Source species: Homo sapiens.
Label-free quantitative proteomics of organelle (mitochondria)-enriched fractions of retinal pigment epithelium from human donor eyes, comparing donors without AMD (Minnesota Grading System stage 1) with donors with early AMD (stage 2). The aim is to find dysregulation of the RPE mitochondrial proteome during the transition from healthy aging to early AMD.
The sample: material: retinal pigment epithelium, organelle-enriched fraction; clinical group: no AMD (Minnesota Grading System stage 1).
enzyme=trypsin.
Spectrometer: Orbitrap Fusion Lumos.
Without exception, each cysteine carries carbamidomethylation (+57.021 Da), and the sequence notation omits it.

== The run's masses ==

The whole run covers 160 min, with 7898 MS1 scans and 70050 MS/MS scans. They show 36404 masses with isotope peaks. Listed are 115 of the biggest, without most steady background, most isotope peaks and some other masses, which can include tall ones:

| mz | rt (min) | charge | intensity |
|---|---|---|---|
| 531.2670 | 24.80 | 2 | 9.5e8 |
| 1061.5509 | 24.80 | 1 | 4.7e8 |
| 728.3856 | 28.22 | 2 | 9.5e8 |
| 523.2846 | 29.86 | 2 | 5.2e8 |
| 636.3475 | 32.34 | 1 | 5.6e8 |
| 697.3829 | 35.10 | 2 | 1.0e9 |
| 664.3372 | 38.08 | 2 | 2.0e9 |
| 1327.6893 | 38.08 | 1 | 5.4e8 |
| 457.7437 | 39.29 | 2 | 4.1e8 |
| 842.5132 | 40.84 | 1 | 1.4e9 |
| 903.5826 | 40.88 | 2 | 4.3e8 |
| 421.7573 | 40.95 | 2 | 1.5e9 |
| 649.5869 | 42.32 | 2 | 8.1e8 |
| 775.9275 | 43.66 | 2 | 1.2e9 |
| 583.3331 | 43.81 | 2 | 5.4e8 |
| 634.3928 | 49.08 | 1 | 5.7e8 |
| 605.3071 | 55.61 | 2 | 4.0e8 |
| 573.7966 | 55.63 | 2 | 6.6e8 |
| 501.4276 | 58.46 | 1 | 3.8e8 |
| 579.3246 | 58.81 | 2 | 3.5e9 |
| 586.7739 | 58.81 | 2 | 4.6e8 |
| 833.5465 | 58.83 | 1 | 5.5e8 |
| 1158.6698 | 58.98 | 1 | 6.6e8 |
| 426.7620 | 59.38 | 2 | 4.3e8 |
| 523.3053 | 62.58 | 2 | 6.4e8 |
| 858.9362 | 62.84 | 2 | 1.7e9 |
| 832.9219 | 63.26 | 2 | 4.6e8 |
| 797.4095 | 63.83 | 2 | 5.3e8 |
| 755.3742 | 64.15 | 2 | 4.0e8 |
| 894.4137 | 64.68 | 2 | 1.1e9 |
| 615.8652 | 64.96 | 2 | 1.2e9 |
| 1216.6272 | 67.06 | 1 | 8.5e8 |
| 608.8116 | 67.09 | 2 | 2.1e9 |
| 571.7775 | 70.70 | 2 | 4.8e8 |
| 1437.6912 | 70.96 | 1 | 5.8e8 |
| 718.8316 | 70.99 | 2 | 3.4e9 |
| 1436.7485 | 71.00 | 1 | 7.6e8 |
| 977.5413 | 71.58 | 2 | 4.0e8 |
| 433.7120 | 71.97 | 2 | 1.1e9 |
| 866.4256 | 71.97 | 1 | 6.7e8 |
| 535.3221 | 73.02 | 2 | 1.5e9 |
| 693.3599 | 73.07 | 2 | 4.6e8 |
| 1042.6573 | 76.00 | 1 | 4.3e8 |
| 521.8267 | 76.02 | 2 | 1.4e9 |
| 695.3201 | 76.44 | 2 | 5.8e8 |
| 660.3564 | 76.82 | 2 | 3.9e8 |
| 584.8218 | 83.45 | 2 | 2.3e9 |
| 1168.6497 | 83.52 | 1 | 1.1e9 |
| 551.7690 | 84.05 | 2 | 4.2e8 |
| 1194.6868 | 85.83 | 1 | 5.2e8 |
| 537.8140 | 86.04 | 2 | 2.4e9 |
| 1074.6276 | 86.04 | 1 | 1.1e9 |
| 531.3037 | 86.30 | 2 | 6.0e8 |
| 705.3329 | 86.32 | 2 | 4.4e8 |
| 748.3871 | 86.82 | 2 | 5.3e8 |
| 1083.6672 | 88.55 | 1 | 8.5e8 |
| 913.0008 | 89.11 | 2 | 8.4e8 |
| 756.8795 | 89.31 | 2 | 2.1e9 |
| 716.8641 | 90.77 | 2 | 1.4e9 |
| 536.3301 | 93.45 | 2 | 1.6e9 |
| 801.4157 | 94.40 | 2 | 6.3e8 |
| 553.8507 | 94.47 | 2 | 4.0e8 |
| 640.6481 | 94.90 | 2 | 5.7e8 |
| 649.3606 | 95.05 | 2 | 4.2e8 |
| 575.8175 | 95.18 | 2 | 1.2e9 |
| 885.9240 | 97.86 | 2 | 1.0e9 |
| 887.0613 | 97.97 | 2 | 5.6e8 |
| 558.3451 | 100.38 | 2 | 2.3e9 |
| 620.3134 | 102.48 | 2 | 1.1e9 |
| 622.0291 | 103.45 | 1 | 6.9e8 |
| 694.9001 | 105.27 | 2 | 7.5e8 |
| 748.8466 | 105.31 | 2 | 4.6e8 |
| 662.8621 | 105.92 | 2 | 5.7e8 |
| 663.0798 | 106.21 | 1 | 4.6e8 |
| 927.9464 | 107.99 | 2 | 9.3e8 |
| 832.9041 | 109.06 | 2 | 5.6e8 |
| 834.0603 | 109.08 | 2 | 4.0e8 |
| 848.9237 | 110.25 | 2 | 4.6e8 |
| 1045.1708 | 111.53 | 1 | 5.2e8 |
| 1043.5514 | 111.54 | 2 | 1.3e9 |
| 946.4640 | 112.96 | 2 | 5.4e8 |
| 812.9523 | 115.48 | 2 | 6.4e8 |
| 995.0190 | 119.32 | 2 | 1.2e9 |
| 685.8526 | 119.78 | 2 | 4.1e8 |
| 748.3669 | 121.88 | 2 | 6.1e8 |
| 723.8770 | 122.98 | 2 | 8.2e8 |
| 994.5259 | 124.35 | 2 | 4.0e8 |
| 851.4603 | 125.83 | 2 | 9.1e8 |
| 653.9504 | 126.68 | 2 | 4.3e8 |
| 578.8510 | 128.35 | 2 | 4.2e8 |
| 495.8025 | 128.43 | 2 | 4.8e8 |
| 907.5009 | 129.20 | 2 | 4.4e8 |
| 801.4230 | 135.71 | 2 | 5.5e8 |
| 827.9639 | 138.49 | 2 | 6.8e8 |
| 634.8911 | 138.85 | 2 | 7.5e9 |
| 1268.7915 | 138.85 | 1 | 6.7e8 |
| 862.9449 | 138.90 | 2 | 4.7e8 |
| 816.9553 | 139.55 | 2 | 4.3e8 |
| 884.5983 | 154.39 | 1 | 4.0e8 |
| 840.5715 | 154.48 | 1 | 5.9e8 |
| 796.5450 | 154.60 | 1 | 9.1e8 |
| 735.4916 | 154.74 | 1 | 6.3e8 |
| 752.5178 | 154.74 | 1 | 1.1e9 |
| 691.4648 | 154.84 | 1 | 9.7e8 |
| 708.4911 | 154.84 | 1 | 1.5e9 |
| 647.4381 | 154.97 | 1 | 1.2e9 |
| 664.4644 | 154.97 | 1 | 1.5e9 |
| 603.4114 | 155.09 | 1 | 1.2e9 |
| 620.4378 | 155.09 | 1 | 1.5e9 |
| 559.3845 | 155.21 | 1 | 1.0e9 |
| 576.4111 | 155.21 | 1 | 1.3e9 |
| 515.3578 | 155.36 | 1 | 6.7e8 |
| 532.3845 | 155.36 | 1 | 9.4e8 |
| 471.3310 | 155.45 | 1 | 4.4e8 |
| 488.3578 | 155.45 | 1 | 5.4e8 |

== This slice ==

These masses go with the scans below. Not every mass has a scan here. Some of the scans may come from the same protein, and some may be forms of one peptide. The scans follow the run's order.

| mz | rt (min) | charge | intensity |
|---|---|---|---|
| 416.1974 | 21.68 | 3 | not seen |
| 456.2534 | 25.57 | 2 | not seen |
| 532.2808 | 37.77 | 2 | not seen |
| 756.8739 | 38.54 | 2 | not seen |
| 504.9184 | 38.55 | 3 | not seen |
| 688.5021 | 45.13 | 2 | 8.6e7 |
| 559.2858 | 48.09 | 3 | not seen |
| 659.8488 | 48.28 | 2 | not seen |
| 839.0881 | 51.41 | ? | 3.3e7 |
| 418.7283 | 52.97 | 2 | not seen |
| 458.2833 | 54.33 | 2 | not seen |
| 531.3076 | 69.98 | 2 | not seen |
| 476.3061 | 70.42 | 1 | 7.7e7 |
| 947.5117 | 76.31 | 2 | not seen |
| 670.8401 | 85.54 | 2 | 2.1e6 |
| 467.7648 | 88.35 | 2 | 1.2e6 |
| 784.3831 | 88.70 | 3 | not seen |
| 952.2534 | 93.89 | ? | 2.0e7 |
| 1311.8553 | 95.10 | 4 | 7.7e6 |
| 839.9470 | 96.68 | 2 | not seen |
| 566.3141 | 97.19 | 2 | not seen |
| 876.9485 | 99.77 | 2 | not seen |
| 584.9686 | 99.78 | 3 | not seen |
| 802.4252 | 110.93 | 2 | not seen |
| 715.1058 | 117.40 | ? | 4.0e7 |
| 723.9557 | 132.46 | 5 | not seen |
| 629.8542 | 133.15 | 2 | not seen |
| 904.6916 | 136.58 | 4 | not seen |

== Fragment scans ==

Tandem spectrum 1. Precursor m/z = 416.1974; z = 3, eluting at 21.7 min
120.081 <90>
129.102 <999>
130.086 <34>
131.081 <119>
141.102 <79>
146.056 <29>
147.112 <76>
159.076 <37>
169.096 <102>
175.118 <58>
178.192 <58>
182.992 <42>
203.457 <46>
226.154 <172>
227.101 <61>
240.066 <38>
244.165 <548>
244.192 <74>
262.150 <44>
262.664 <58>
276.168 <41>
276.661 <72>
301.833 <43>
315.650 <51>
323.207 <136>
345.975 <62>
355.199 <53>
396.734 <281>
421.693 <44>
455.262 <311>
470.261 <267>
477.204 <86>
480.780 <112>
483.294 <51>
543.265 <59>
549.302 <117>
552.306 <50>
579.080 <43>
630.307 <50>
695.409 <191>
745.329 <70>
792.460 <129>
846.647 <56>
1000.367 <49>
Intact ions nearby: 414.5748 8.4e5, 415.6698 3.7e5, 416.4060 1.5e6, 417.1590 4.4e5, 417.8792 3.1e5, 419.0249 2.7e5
Peptide call: FKEPDSGSHSR [0.90]
Identified fragments: 120.08 F immonium; 477.20 y9-H2O²⁺; 745.33 y7; 543.27 y5; 175.12 y1; 315.65 y6²⁺; 630.31 y6; 262.15 y2; 421.69 y8²⁺; 276.17 b2

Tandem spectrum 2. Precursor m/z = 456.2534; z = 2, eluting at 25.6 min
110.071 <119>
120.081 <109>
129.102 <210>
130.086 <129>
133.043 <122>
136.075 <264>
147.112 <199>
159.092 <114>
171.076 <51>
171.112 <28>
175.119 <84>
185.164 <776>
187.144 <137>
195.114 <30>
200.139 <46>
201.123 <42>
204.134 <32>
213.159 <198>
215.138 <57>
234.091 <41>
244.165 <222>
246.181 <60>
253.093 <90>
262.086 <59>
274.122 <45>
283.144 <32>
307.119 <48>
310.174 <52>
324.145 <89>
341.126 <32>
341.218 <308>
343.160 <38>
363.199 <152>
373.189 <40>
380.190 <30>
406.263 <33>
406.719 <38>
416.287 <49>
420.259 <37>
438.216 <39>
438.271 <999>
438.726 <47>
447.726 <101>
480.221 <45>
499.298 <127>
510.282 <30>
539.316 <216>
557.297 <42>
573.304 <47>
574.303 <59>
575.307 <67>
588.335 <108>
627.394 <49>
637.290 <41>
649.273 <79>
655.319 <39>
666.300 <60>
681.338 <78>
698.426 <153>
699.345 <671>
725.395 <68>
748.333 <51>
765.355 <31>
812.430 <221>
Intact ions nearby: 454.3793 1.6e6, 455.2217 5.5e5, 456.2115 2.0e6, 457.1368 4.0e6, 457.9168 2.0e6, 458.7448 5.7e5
Peptide call: VLCTPPPK [0.99]
Identified fragments: 438.27 y4; 185.16 a2; 699.35 y6; 341.22 y3; 244.17 y2; 812.43 y7; 539.32 y5; 129.10 y1-H2O; 147.11 y1; 213.16 b2; 130.09 y1-NH3; 133.04 C(cam) immonium; 681.34 y6-H2O; 262.09 internal-CT; 274.12 internal-LC; 234.09 internal-CT-CO; 373.19 b3; 406.72 y7²⁺; 420.26 y4-H2O; 195.11 internal-PP

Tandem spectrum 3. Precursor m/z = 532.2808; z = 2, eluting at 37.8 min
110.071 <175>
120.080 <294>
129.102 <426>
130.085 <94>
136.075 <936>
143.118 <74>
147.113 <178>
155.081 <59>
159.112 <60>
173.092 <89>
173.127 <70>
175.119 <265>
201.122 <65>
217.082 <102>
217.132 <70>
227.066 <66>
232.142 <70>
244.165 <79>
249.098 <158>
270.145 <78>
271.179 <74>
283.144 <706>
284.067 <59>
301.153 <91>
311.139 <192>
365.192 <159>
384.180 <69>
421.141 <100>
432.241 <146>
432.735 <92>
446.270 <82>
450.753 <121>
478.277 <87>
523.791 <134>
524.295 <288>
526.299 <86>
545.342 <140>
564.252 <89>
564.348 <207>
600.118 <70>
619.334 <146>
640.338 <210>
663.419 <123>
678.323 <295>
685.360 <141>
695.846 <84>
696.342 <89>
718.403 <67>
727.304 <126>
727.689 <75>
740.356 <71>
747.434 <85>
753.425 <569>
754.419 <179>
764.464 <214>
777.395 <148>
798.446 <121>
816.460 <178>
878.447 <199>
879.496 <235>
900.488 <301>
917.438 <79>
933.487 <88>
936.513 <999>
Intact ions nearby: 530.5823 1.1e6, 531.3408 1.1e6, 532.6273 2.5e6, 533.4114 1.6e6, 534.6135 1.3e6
Peptide call: YFLNHIEK [0.99]
Identified fragments: 136.08 Y immonium; 283.14 a2; 753.43 y6; 129.10 y1-H2O; 900.49 y7; 120.08 F immonium; 640.34 y5; 311.14 b2; 147.11 y1; 110.07 H immonium; 365.19 internal-LNH; 450.75 y7²⁺; 130.09 y1-NH3; 478.28 internal-LNHI; 526.30 y4; 917.44 b7
Probably mixed in: KGDTVYILR [z=2] - 175.12 y1; 301.15 b3; 564.35 y4; 663.42 y5; 764.46 y6; 879.50 y7; 936.51 y8

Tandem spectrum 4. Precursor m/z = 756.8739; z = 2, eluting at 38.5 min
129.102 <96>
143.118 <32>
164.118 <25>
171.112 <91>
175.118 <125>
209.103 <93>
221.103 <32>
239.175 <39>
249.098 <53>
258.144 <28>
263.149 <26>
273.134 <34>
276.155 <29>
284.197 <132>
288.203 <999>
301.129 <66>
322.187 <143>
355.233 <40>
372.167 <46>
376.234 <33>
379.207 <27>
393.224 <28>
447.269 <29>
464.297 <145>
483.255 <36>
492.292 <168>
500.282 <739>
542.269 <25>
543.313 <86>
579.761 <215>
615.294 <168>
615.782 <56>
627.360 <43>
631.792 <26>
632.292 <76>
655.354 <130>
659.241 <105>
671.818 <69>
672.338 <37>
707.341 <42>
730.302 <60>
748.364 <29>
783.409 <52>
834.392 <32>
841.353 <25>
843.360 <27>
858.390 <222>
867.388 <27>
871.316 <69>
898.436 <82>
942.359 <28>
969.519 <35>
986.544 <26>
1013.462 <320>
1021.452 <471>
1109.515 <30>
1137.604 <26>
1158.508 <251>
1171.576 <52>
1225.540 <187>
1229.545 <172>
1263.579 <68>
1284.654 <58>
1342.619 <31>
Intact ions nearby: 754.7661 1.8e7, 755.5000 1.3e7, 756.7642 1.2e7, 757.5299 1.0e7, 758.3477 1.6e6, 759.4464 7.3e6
Peptide call: VAIAHYQDDPDLR [0.99]
Identified fragments: 288.20 y2; 500.28 y4; 1021.45 y8; 1013.46 b9; 1158.51 y9; 858.39 y7; 579.76 y9²⁺; 1225.54 b11; 1229.55 y10; 492.29 b5; 464.30 a5; 322.19 internal-IAH; 284.20 b3; 655.35 b6; 175.12 y1; 209.10 internal-AH; 171.11 b2; 898.44 b8; 671.82 y11²⁺; 301.13 internal-HY; 783.41 b7; 372.17 internal-AHY; 627.36 a6; 707.34 y12²⁺; 355.23 b4; 483.26 y4-NH3; 273.13 internal-HY-CO; 143.12 a2; 1342.62 y11; 748.36 precursor-NH3²⁺; 393.22 internal-AIAH; 841.35 y7-NH3

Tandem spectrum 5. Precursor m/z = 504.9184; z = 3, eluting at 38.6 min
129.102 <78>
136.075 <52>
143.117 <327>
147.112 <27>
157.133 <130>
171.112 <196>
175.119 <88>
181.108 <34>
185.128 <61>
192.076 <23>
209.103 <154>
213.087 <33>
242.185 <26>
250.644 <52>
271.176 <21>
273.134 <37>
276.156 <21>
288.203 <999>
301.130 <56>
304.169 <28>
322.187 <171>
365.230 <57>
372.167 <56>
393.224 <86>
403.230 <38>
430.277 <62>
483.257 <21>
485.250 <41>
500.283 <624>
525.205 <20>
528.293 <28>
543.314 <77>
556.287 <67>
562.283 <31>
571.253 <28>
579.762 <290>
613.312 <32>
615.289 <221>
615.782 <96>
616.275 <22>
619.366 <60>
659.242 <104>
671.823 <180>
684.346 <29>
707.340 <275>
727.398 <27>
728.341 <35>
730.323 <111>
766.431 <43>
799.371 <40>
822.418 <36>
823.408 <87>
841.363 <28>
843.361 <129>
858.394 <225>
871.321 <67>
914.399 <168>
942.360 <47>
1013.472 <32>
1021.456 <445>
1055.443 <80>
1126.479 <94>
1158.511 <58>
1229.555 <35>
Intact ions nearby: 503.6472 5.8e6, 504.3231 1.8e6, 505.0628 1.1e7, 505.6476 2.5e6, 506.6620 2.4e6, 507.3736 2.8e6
Same neutral mass as scan 4, at another charge and at about the same time. Shared peaks include scan 4's y4, y7, y8, y9, y9²⁺, y10, y11²⁺ and y12²⁺.
Peptide call: VAIAHYQDDPDLR [0.99]
Identified fragments: 288.20 y2; 500.28 y4; 1021.46 y8; 143.12 a2; 579.76 y9²⁺; 707.34 y12²⁺; 858.39 y7; 171.11 b2; 671.82 y11²⁺; 322.19 internal-IAH; 209.10 internal-AH; 157.13 internal-AI-CO; 175.12 y1; 393.22 internal-AIAH; 185.13 internal-AI; 1158.51 y9; 301.13 internal-HY; 372.17 internal-AHY; 136.08 Y immonium; 250.64 y4²⁺; 485.25 internal-IAHY; 403.23 y3; 273.13 internal-HY-CO; 1229.56 y10; 181.11 internal-AH-CO; 213.09 internal-DP; 1013.47 b9; 571.25 y9-NH3²⁺; 841.36 y7-NH3; 483.26 y4-NH3; 271.18 y2-NH3

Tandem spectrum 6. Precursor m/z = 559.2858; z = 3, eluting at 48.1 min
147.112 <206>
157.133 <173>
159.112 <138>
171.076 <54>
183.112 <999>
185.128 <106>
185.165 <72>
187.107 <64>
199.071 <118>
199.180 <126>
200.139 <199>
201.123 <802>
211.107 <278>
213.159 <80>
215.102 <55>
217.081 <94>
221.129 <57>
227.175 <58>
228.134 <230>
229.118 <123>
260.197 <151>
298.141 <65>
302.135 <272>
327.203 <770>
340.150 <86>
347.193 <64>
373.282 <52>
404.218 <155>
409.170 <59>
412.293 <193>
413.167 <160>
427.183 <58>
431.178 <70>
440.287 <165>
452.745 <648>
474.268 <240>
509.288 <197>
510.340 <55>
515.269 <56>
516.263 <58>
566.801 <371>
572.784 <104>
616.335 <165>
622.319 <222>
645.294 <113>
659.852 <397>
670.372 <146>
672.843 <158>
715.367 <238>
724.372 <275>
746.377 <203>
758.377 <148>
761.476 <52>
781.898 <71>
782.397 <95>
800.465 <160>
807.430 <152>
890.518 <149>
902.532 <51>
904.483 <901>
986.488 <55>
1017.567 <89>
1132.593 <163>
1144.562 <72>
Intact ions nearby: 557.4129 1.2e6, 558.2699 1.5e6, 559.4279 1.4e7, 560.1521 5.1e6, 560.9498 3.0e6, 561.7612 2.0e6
Peptide call: EVESVDLPHCHLIK [0.99]
Identified fragments: 904.48 y7; 201.12 a2; 452.75 y7²⁺; 659.85 y11²⁺; 566.80 y9²⁺; 211.11 b2-H2O; 724.37 y12²⁺; 302.14 internal-SVD; 715.37 y12-H2O²⁺; 147.11 y1; 509.29 y8²⁺; 616.34 y10²⁺; 1132.59 y9; 404.22 y6²⁺; 807.43 y6; 260.20 y2; 758.38 internal-PHCHLI; 670.37 y5; 159.11 internal-SV-CO; 199.18 internal-LI-CO; 229.12 b2; 199.07 internal-ES-H2O; 645.29 internal-PHCHL; 217.08 internal-ES; 1017.57 y8; 340.15 b3-H2O; 431.18 internal-ESVD; 187.11 internal-SV; 427.18 b4-H2O; 227.18 internal-LI; 510.34 y4; 215.10 internal-VD; 373.28 y3

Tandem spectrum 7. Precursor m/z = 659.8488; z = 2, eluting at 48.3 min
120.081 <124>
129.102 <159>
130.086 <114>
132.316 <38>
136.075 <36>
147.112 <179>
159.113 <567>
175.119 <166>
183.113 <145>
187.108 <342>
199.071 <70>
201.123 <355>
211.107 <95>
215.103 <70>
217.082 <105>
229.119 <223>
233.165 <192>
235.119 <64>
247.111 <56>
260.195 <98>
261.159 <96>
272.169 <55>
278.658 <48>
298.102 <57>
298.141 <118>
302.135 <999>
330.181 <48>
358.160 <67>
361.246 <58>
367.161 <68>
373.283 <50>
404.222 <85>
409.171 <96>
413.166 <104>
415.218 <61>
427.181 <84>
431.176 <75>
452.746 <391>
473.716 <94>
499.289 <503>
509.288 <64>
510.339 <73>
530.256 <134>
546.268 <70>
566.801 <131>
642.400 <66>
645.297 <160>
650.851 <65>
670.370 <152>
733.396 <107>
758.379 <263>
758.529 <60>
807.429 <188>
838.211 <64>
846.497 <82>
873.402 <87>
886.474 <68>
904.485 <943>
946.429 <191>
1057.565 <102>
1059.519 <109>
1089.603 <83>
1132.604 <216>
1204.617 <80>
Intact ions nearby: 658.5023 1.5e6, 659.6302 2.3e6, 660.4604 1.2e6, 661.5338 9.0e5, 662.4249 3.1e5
Compared with scan 6, this peptide measures about 357.15 Da lighter. The peaks in common include that scan's y5, y6, y6²⁺, y7, y7²⁺, y8²⁺, y9 and y9²⁺.
Peptide call: SVDLPHCHLIK [0.99]
Identified fragments: 302.14 b3; 904.49 y7; 159.11 a2; 452.75 y7²⁺; 201.12 internal-DL-CO; 187.11 b2; 758.38 internal-PHCHLI; 229.12 internal-DL; 1132.60 y9; 946.43 b8; 807.43 y6; 147.11 y1; 645.30 internal-PHCHL; 129.10 y1-H2O; 670.37 y5; 530.26 b9²⁺; 566.80 y9²⁺; 130.09 y1-NH3; 1059.52 b9; 260.20 y2; 473.72 b8²⁺; 404.22 y6²⁺; 510.34 y4; 215.10 internal-VD; 650.85 precursor-H2O²⁺; 235.12 internal-PH; 509.29 y8²⁺; 415.22 b4; 373.28 y3

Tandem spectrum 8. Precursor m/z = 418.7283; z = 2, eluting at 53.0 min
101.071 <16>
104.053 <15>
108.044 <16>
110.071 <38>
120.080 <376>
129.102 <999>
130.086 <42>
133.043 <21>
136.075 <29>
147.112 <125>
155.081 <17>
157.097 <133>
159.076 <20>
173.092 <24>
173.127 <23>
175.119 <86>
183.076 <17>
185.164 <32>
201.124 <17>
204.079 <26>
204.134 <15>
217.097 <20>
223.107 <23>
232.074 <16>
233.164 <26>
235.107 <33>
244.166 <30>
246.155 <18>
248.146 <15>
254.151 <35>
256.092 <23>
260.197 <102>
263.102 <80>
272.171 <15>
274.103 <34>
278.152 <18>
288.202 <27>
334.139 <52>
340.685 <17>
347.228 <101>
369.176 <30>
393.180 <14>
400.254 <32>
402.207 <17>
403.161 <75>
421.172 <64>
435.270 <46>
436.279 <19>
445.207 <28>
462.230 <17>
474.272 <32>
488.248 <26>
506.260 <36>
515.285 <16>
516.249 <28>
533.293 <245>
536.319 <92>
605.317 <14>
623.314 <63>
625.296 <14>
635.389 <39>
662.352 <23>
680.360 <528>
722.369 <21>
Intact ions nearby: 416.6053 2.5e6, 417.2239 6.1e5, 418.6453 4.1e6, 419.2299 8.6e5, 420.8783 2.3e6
Peptide call: GVFDASLK [0.99]
Identified fragments: 129.10 a2; 680.36 y6; 120.08 F immonium; 533.29 y5; 157.10 b2; 147.11 y1; 260.20 y2; 347.23 y3; 263.10 internal-FD; 421.17 internal-FDAS; 334.14 internal-FDA; 130.09 y1-NH3; 274.10 internal-DAS; 235.11 internal-FD-CO; 400.25 y4-H2O; 256.09 internal-DAS-H2O; 662.35 y6-H2O; 159.08 internal-AS; 340.69 y6²⁺; 201.12 y4-NH3²⁺; 515.29 y5-H2O

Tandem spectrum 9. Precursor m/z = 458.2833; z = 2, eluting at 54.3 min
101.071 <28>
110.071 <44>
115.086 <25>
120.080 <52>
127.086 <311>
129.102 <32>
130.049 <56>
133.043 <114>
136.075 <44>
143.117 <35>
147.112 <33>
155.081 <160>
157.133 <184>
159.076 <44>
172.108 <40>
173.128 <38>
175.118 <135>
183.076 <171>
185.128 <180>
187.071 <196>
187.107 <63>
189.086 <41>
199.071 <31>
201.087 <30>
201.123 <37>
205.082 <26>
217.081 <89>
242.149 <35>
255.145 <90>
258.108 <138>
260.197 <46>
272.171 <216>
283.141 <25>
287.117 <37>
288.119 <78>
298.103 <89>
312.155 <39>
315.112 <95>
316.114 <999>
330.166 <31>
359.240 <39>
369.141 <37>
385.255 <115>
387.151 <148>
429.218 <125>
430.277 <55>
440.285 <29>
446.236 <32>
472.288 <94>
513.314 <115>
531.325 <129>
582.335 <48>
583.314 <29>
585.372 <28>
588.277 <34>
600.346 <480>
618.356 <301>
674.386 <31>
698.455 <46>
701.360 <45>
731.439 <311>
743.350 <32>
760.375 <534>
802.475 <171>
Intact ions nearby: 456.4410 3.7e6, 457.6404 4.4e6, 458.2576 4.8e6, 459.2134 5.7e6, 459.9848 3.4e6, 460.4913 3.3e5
Peptide call: LALSTAIAR [0.99]
Identified fragments: 600.35 y6-H2O; 731.44 y7; 618.36 y6; 157.13 a2; 185.13 b2; 802.48 y8; 175.12 y1; 531.33 y5; 513.31 y5-H2O; 430.28 y4; 359.24 y3

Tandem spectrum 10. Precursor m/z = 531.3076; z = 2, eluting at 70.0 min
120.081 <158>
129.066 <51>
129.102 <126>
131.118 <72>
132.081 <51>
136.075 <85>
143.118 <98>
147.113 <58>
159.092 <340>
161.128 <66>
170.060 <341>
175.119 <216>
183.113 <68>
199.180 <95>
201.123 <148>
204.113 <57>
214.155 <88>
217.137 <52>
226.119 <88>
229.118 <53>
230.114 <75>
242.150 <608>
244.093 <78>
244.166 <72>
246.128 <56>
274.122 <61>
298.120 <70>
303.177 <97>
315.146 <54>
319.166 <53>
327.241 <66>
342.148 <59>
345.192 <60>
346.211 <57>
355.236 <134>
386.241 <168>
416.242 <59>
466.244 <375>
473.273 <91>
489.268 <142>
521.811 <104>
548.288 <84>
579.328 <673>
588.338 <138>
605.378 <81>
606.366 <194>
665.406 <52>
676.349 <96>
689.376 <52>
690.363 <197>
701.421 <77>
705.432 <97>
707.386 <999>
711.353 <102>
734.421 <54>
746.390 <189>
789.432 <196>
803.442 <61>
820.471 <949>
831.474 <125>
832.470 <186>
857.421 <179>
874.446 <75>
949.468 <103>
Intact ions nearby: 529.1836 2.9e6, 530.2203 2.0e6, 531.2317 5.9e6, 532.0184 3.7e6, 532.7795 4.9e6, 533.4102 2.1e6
Peptide call: AGILQLYQR [0.99]
Identified fragments: 707.39 y5; 820.47 y6; 579.33 y4; 242.15 b3; 466.24 y3; 175.12 y1; 690.36 y5-NH3; 355.24 b4; 303.18 y2; 214.16 a3; 136.08 Y immonium; 327.24 a4; 803.44 y6-NH3; 129.07 b2

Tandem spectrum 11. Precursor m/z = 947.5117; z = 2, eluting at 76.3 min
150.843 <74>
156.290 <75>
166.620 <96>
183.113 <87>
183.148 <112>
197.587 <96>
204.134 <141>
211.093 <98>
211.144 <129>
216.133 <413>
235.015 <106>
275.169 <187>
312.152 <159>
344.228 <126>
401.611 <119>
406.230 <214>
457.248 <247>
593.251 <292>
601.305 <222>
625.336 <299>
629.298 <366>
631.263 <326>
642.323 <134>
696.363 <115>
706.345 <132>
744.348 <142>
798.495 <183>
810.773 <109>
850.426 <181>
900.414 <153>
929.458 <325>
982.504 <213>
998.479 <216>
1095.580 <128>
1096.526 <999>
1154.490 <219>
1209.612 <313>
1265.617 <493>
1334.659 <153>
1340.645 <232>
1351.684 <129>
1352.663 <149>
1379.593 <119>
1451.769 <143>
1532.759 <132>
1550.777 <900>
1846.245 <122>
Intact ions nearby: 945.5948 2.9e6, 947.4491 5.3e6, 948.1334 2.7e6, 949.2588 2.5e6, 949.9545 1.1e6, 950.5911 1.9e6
Peptide call: SKKPIMLPVTFMDGTTK [0.90]
Identified fragments: 1096.53 y10; 1550.78 y14; 216.13 b2; 1209.61 y11; 1340.65 y12; 406.23 y4; 798.50 b7; 900.41 y8; 1532.76 y14-H2O; 344.23 b3

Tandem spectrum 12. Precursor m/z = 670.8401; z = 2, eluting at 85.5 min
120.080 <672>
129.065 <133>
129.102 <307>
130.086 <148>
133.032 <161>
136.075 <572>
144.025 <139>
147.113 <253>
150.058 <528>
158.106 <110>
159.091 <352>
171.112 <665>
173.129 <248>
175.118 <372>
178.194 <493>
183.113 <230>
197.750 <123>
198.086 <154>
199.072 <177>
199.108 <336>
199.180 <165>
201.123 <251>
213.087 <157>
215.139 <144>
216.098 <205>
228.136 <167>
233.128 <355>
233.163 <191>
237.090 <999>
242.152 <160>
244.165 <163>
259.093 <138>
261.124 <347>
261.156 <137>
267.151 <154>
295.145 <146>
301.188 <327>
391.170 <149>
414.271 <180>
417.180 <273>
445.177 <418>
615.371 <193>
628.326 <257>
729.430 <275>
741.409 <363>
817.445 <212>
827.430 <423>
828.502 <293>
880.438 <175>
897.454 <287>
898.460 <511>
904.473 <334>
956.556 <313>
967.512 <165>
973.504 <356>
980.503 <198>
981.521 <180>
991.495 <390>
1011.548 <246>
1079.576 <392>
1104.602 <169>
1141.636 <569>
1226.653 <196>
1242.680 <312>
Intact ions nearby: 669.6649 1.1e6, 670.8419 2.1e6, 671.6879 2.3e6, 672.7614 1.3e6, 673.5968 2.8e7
Peptide call: KQIEELYSISM [0.99]
Identified fragments: 237.09 y2; 136.08 Y immonium; 150.06 y1; 991.50 b8; 741.41 b6; 973.50 b8-H2O; 904.47 b7; 628.33 b5; 1104.60 b9

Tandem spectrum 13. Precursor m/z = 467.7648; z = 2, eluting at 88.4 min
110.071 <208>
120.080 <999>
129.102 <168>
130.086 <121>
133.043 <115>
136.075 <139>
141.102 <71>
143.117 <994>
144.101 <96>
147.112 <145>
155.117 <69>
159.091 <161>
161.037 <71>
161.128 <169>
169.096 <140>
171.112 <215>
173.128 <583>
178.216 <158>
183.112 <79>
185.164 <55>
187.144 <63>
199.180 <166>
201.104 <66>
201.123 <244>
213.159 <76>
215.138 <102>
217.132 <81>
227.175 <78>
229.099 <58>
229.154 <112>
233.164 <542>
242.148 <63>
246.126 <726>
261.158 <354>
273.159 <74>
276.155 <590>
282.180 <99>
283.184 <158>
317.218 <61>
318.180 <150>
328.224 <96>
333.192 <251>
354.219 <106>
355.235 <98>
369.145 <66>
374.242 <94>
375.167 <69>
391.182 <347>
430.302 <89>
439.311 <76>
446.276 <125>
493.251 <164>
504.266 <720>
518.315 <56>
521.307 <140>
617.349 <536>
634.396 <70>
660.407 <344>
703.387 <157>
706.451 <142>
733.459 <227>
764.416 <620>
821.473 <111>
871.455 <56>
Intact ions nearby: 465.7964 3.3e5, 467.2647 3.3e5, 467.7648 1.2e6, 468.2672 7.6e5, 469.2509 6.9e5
Peptide call: VAFLLDEK [0.99]
Identified fragments: 120.08 F immonium; 143.12 a2; 504.27 y4; 764.42 y6; 276.16 y2; 233.16 internal-FL-CO; 617.35 y5; 261.16 internal-FL; 391.18 y3; 171.11 b2; 129.10 y1-H2O; 199.18 internal-LL-CO; 318.18 b3; 147.11 y1; 130.09 y1-NH3; 374.24 internal-FLL; 227.18 internal-LL
Probably mixed in: LDYILGLK [z=2] - 317.22 y3; 430.30 y4; 706.45 y6; 821.47 y7

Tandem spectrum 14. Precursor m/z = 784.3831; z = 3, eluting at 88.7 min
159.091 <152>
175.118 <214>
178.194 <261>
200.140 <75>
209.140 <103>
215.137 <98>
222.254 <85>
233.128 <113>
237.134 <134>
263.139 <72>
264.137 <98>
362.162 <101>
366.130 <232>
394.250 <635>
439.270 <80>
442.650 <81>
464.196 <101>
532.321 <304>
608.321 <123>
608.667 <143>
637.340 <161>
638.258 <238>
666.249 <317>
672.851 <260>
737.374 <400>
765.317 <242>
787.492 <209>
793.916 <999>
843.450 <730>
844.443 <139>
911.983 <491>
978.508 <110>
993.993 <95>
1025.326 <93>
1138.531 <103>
Peptide call: SDYYHVLEAANEGDVRPFIR [0.99]
Identified fragments: 793.92 y14²⁺; 843.45 y15²⁺; 394.25 y6²⁺; 911.98 y16²⁺; 737.37 y13²⁺; 666.25 b5; 532.32 y4; 672.85 y12²⁺; 765.32 b6; 638.26 a5; 366.13 b3; 175.12 y1; 787.49 y6; 637.34 y11²⁺; 237.13 internal-HV; 209.14 internal-HV-CO

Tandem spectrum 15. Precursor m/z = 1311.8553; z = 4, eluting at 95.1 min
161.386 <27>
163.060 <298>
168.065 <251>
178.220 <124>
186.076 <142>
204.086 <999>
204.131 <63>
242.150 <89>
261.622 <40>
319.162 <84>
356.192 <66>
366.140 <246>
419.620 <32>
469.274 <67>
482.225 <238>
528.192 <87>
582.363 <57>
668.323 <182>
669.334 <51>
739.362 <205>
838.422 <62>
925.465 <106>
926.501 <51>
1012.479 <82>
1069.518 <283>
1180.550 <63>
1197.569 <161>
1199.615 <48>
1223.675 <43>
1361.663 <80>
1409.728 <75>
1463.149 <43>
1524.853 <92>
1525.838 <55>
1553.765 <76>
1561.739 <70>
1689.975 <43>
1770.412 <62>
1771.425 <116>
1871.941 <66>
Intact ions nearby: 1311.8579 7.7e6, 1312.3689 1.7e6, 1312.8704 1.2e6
Peptide call: IQNILSEKPTVTTVYANN(HexNAc2Hex8)GSVLQGSSVASVYDGK picked at isotope +2 [0.90]
Identified fragments: 204.09 HexNAc oxonium; 1069.52 y11; 168.07 HexNAc-2H2O oxonium; 366.14 HexHexNAc oxonium; 482.23 y4; 739.36 y7; 668.32 y6; 1197.57 y12; 186.08 HexNAc-H2O oxonium; 925.47 y9; 1524.85 b14; 242.15 b2; 528.19 Hex2HexNAc oxonium; 319.16 y3; 1012.48 y10; 1553.77 y16; 1409.73 y14; 469.27 b4; 356.19 b3; 1871.94 Y1²⁺; 1180.55 y12-NH3; 204.13 y2; 1770.41 Y0²⁺; 838.42 y8; 582.36 b5; 1199.62 y24-H2O²⁺

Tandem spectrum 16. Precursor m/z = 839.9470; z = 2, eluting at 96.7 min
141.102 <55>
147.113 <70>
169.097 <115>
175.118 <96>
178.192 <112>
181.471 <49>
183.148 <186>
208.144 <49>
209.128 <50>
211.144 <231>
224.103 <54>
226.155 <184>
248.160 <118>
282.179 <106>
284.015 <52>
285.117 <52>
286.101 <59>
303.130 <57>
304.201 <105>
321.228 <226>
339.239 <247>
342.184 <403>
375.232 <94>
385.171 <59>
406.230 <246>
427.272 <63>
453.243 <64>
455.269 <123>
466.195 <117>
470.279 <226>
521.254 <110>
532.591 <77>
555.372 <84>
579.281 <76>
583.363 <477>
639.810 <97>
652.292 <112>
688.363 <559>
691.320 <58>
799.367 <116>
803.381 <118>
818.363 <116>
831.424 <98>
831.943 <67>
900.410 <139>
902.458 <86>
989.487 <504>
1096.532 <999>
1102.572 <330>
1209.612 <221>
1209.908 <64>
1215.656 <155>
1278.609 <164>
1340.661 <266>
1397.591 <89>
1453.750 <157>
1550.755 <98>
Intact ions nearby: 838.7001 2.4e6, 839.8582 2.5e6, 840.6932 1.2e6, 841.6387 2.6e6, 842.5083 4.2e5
Against scan 11, this peptide measures about 215.13 Da lighter. Shared peaks include that scan's y4, y8, y10, y11 and y12. Moved by the same mass: that scan's b7 to 583.36 (b5 here).
Peptide call: KPIMLPVTFMDGTTK [0.95]
Identified fragments: 1096.53 y10; 583.36 b5; 342.18 internal-PIM; 1340.66 y12; 339.24 b3; 406.23 y4; 211.14 internal-PI; 321.23 b3-H2O; 470.28 b4; 1209.61 y11; 183.15 internal-PI-CO; 226.16 b2; 1453.75 y13; 900.41 y8; 455.27 internal-PIML; 248.16 y2; 799.37 y7; 652.29 y6; 521.25 y5; 831.42 precursor-NH3²⁺; 555.37 a5; 147.11 y1; 209.13 b2-NH3; 208.14 b2-H2O

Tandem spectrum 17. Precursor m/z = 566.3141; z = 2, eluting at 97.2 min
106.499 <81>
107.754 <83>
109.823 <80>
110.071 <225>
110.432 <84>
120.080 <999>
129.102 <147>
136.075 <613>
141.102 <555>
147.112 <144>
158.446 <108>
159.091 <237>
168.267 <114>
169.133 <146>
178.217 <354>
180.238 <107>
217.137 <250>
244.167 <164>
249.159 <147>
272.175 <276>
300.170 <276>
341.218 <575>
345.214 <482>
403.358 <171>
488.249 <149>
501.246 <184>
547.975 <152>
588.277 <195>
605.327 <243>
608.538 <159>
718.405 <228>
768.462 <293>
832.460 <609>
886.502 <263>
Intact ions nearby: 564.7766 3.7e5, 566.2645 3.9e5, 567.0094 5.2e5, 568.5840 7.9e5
Peptide call: LWNLLM(ox)PTK [0.99]
Identified fragments: 832.46 y7; 341.22 internal-NLL; 345.21 y3; 768.46 y7-CH4SO; 272.18 a2; 300.17 b2; 605.33 y5; 159.09 W immonium; 718.41 y6; 488.25 internal-NLLM(ox); 129.10 y1-H2O; 147.11 y1

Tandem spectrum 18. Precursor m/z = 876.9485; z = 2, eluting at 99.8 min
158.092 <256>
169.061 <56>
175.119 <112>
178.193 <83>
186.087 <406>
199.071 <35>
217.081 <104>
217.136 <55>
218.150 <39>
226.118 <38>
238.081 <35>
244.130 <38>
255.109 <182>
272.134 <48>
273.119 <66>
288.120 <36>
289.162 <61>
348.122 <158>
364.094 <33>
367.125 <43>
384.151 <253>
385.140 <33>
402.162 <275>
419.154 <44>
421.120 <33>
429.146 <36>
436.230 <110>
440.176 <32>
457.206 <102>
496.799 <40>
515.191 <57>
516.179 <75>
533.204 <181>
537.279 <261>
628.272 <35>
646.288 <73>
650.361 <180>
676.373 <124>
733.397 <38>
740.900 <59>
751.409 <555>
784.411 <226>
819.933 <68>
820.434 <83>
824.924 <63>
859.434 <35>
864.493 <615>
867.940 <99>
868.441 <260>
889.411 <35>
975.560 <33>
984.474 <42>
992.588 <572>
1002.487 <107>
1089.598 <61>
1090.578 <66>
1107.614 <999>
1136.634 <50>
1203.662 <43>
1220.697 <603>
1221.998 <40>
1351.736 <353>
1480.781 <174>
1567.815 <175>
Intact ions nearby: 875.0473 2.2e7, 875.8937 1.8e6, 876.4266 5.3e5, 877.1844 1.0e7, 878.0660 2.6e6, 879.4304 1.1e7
Peptide call: NASEMIDKLTLTFNR [0.99]
Identified fragments: 1107.61 y9; 864.49 y7; 1220.70 y10; 992.59 y8; 751.41 y6; 186.09 b2; 1351.74 y11; 402.16 b4; 537.28 y4; 868.44 precursor-NH3²⁺; 158.09 a2; 384.15 b4-H2O; 784.41 y13²⁺; 255.11 b3-H2O; 533.20 b5; 650.36 y5; 1567.82 y13; 1480.78 y12; 348.12 internal-SEM; 676.37 y11²⁺; 175.12 y1; 436.23 y3; 1002.49 b9; 217.08 internal-SE; 867.94 precursor-H2O²⁺; 820.43 y14²⁺ isotope; 516.18 b5-NH3; 646.29 b6; 819.93 y14²⁺; 273.12 b3; 1090.58 y9-NH3; 1089.60 y9-H2O; 289.16 y2; 740.90 y12²⁺; 515.19 b5-H2O; 169.06 b2-NH3; 272.13 y2-NH3; 1203.66 y10-NH3; 984.47 b9-H2O; 496.80 y8²⁺; 733.40 y6-H2O; 244.13 internal-DK; 288.12 internal-ASE; 889.41 b8; 199.07 internal-SE-H2O; 628.27 b6-H2O; 385.14 b4-NH3; 975.56 y8-NH3

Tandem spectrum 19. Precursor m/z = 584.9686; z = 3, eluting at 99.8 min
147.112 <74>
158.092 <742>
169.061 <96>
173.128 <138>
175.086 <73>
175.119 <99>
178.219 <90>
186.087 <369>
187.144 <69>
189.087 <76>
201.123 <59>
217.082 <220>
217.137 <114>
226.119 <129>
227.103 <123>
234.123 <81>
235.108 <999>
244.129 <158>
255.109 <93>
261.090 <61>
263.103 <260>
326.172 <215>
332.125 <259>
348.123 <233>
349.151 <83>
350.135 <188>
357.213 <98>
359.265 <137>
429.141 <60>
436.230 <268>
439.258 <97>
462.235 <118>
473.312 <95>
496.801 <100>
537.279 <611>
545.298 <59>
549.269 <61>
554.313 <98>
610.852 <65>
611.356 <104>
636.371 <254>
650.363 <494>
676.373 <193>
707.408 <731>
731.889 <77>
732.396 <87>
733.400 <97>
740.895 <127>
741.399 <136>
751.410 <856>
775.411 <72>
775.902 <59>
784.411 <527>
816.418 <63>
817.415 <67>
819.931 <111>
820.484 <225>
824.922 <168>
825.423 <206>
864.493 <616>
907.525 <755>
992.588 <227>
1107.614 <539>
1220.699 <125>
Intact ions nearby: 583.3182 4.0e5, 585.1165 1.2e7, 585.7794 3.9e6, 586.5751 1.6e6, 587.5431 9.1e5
Same neutral mass as scan 18, at another charge and at about the same time. Shared peaks include scan 18's y8, y8²⁺, y9, y10, y11²⁺, y12²⁺, y13²⁺ and y14²⁺.
Peptide call: NASEMIDKLTLTFNR [0.99]
Identified fragments: 751.41 y6; 158.09 a2; 864.49 y7; 537.28 y4; 1107.61 y9; 784.41 y13²⁺; 650.36 y5; 186.09 b2; 436.23 y3; 348.12 internal-SEM; 992.59 y8; 217.08 internal-SE; 676.37 y11²⁺; 244.13 internal-DK; 741.40 y12²⁺ isotope; 740.90 y12²⁺; 1220.70 y10; 819.93 y14²⁺; 496.80 y8²⁺; 175.12 y1; 554.31 y9²⁺; 357.21 internal-IDK; 733.40 y6-H2O; 169.06 b2-NH3; 255.11 b3-H2O; 732.40 y12-H2O²⁺ isotope; 731.89 y12-H2O²⁺; 189.09 internal-SE-CO; 775.41 y13-H2O²⁺; 610.85 y10²⁺; 261.09 internal-EM; 775.90 y13-NH3²⁺
Probably mixed in: NFSIAYNIVK [z=2] - 147.11 y1; 349.15 b3; 359.27 y3; 462.24 b4; 636.37 y5; 707.41 y6; 907.53 y8

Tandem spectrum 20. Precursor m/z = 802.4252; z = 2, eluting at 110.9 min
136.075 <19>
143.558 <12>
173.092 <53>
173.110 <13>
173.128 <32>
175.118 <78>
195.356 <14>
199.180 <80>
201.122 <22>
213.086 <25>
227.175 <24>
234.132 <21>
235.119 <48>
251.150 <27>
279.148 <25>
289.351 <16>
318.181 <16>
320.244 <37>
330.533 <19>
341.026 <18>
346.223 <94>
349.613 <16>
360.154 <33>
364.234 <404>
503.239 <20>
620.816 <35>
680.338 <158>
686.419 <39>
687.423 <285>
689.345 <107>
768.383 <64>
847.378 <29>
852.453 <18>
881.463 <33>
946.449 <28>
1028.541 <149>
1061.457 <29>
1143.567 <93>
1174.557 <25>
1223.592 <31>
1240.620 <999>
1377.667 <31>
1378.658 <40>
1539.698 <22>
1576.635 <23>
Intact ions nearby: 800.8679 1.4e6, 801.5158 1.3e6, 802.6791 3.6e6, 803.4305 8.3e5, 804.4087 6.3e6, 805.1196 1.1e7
Peptide call: LLHPDFISYLTER [0.99]
Identified fragments: 1240.62 y10; 364.23 b3; 680.34 y11-H2O²⁺; 1028.54 y8; 689.35 y11²⁺; 346.22 b3-H2O; 1143.57 y9; 199.18 a2; 175.12 y1; 768.38 y6; 235.12 internal-HP; 1378.66 y11 isotope; 620.82 y10²⁺; 360.15 internal-PDF; 881.46 y7; 173.13 internal-IS-CO; 1377.67 y11; 1223.59 y10-NH3; 251.15 internal-LH; 213.09 internal-PD; 227.18 b2; 201.12 internal-IS; 136.08 Y immonium

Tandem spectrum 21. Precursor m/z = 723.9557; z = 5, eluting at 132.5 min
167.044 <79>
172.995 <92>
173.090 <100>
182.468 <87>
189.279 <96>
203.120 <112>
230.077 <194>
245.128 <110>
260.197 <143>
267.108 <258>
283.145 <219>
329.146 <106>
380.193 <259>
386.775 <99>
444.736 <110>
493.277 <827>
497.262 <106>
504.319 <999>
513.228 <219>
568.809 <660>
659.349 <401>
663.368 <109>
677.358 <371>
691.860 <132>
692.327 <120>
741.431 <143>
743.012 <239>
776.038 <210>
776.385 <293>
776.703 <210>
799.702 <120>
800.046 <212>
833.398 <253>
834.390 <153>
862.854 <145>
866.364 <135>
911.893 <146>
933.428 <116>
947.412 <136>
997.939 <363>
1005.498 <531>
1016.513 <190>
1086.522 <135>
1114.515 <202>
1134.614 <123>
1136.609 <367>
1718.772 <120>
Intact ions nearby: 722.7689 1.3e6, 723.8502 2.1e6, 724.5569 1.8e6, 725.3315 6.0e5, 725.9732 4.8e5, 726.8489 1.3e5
Peptide call: HELLPSVNDITAVGPAHFYATNDHYFSDPFLK [0.90]
Identified fragments: 504.32 y4; 493.28 b4; 1005.50 b9; 659.35 b6-H2O; 677.36 b6; 380.19 b3; 267.11 b2; 833.40 y22³⁺; 743.01 y19³⁺; 513.23 internal-PSVND; 776.04 y20³⁺; 230.08 internal-ND; 1016.51 y8; 260.20 y2; 245.13 internal-PF; 329.15 internal-VND; 173.09 internal-TA

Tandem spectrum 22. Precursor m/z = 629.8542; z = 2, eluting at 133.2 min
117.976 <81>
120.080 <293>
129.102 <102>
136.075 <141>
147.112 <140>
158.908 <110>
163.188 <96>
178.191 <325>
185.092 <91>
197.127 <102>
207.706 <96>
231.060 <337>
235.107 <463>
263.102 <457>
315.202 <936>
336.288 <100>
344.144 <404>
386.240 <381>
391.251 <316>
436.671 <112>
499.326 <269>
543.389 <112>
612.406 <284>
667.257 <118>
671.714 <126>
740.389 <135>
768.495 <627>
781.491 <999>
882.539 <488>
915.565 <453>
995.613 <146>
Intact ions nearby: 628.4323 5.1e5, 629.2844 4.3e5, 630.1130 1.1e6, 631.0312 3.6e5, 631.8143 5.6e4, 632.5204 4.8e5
Peptide call: DDLFGVILAPAK [0.99]
Identified fragments: 315.20 y3; 768.50 y8; 915.57 y9; 344.14 b3; 386.24 y4; 231.06 b2; 120.08 F immonium; 612.41 y6; 499.33 y5; 147.11 y1; 129.10 y1-H2O

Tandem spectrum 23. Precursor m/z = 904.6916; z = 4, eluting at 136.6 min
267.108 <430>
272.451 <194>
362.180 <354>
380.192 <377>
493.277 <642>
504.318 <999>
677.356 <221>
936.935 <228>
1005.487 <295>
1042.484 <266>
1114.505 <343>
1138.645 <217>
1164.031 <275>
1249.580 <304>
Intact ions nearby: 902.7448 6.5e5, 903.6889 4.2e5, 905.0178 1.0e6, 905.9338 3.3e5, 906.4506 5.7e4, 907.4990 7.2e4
The same neutral mass as scan 21, in a different charge state, but 4 min later. The peaks in common include that scan's b2, b3, b4, b6 and y4.
Peptide call: HELLPSVNDITAVGPAHFYATNDHYFSDPFLK [0.60]
Identified fragments: 504.32 y4; 493.28 b4; 267.11 b2; 380.19 b3; 362.18 b3-H2O; 1249.58 y22²⁺; 677.36 b6

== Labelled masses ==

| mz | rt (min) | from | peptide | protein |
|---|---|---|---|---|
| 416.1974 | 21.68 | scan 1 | FKEPDSGSHSR | WWTR1 |
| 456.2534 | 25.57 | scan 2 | VLCTPPPK | CD46 (or a close relative) |
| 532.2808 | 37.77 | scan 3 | YFLNHIEK | WWTR1 |
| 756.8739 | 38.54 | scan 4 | VAIAHYQDDPDLR | TSPAN10 |
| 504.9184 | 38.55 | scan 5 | VAIAHYQDDPDLR | TSPAN10 |
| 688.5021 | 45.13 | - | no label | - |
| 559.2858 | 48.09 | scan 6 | EVESVDLPHCHLIK | PON2 |
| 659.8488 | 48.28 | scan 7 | SVDLPHCHLIK | PON2 |
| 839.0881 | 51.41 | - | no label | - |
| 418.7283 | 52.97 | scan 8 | GVFDASLK | TMEM245 |
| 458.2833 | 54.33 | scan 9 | LALSTAIAR | SLC16A4 |
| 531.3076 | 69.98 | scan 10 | AGILQLYQR | ST6GALNAC2 |
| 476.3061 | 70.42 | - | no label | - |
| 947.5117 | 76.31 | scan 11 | SKKPIMLPVTFMDGTTK | MYO7A |
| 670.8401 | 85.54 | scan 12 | KQIEELYSISM | ACSL6 |
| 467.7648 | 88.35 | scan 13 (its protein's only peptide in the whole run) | VAFLLDEK | NBPF7P (rests on one peptide) |
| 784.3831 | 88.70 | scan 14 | SDYYHVLEAANEGDVRPFIR | FICD |
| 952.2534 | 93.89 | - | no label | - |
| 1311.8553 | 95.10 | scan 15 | IQNILSEKPTVTTVYANN(HexNAc2Hex8)GSVLQGSSVASVYDGK picked at isotope +2 | PON2 |
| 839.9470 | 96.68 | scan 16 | KPIMLPVTFMDGTTK | MYO7A |
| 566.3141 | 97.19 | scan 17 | LWNLLM(ox)PTK | ELMOD2 |
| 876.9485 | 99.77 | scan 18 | NASEMIDKLTLTFNR | ATP5F1C |
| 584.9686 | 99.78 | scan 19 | NASEMIDKLTLTFNR | ATP5F1C |
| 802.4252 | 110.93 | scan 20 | LLHPDFISYLTER | ST6GALNAC2 |
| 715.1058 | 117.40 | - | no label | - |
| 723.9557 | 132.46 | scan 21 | HELLPSVNDITAVGPAHFYATNDHYFSDPFLK | PON2 |
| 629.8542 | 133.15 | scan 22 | DDLFGVILAPAK | SLC12A9 |
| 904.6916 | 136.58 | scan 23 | HELLPSVNDITAVGPAHFYATNDHYFSDPFLK (uncertain) | PON2, if the peptide is right |

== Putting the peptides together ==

- Scans 1 and 3: 2 peptides of WW domain-containing transcription regulator protein 1 (WWTR1, Q9GZV5). These scans cover residues 53-63 and 141-148 of its 400 residues.
- Scans 6, 7, 15 and 21: 4 peptides of Serum paraoxonase/arylesterase 2 (PON2, Q15165). These scans cover residues 33-46, 160-191 and 306-339 of its 354 residues. Scan 23 may belong here too.
- Scans 10 and 20: 2 peptides of Alpha-N-acetylgalactosaminide alpha-2,6-sialyltransferase 2 (ST6GALNAC2, Q9UJ37). These scans cover residues 274-286 and 366-374 of its 374 residues.
- Scans 11 and 16: 2 peptides of Unconventional myosin-VIIa (MYO7A, Q13402). These scans cover residues 1254-1270 of its 2215 residues.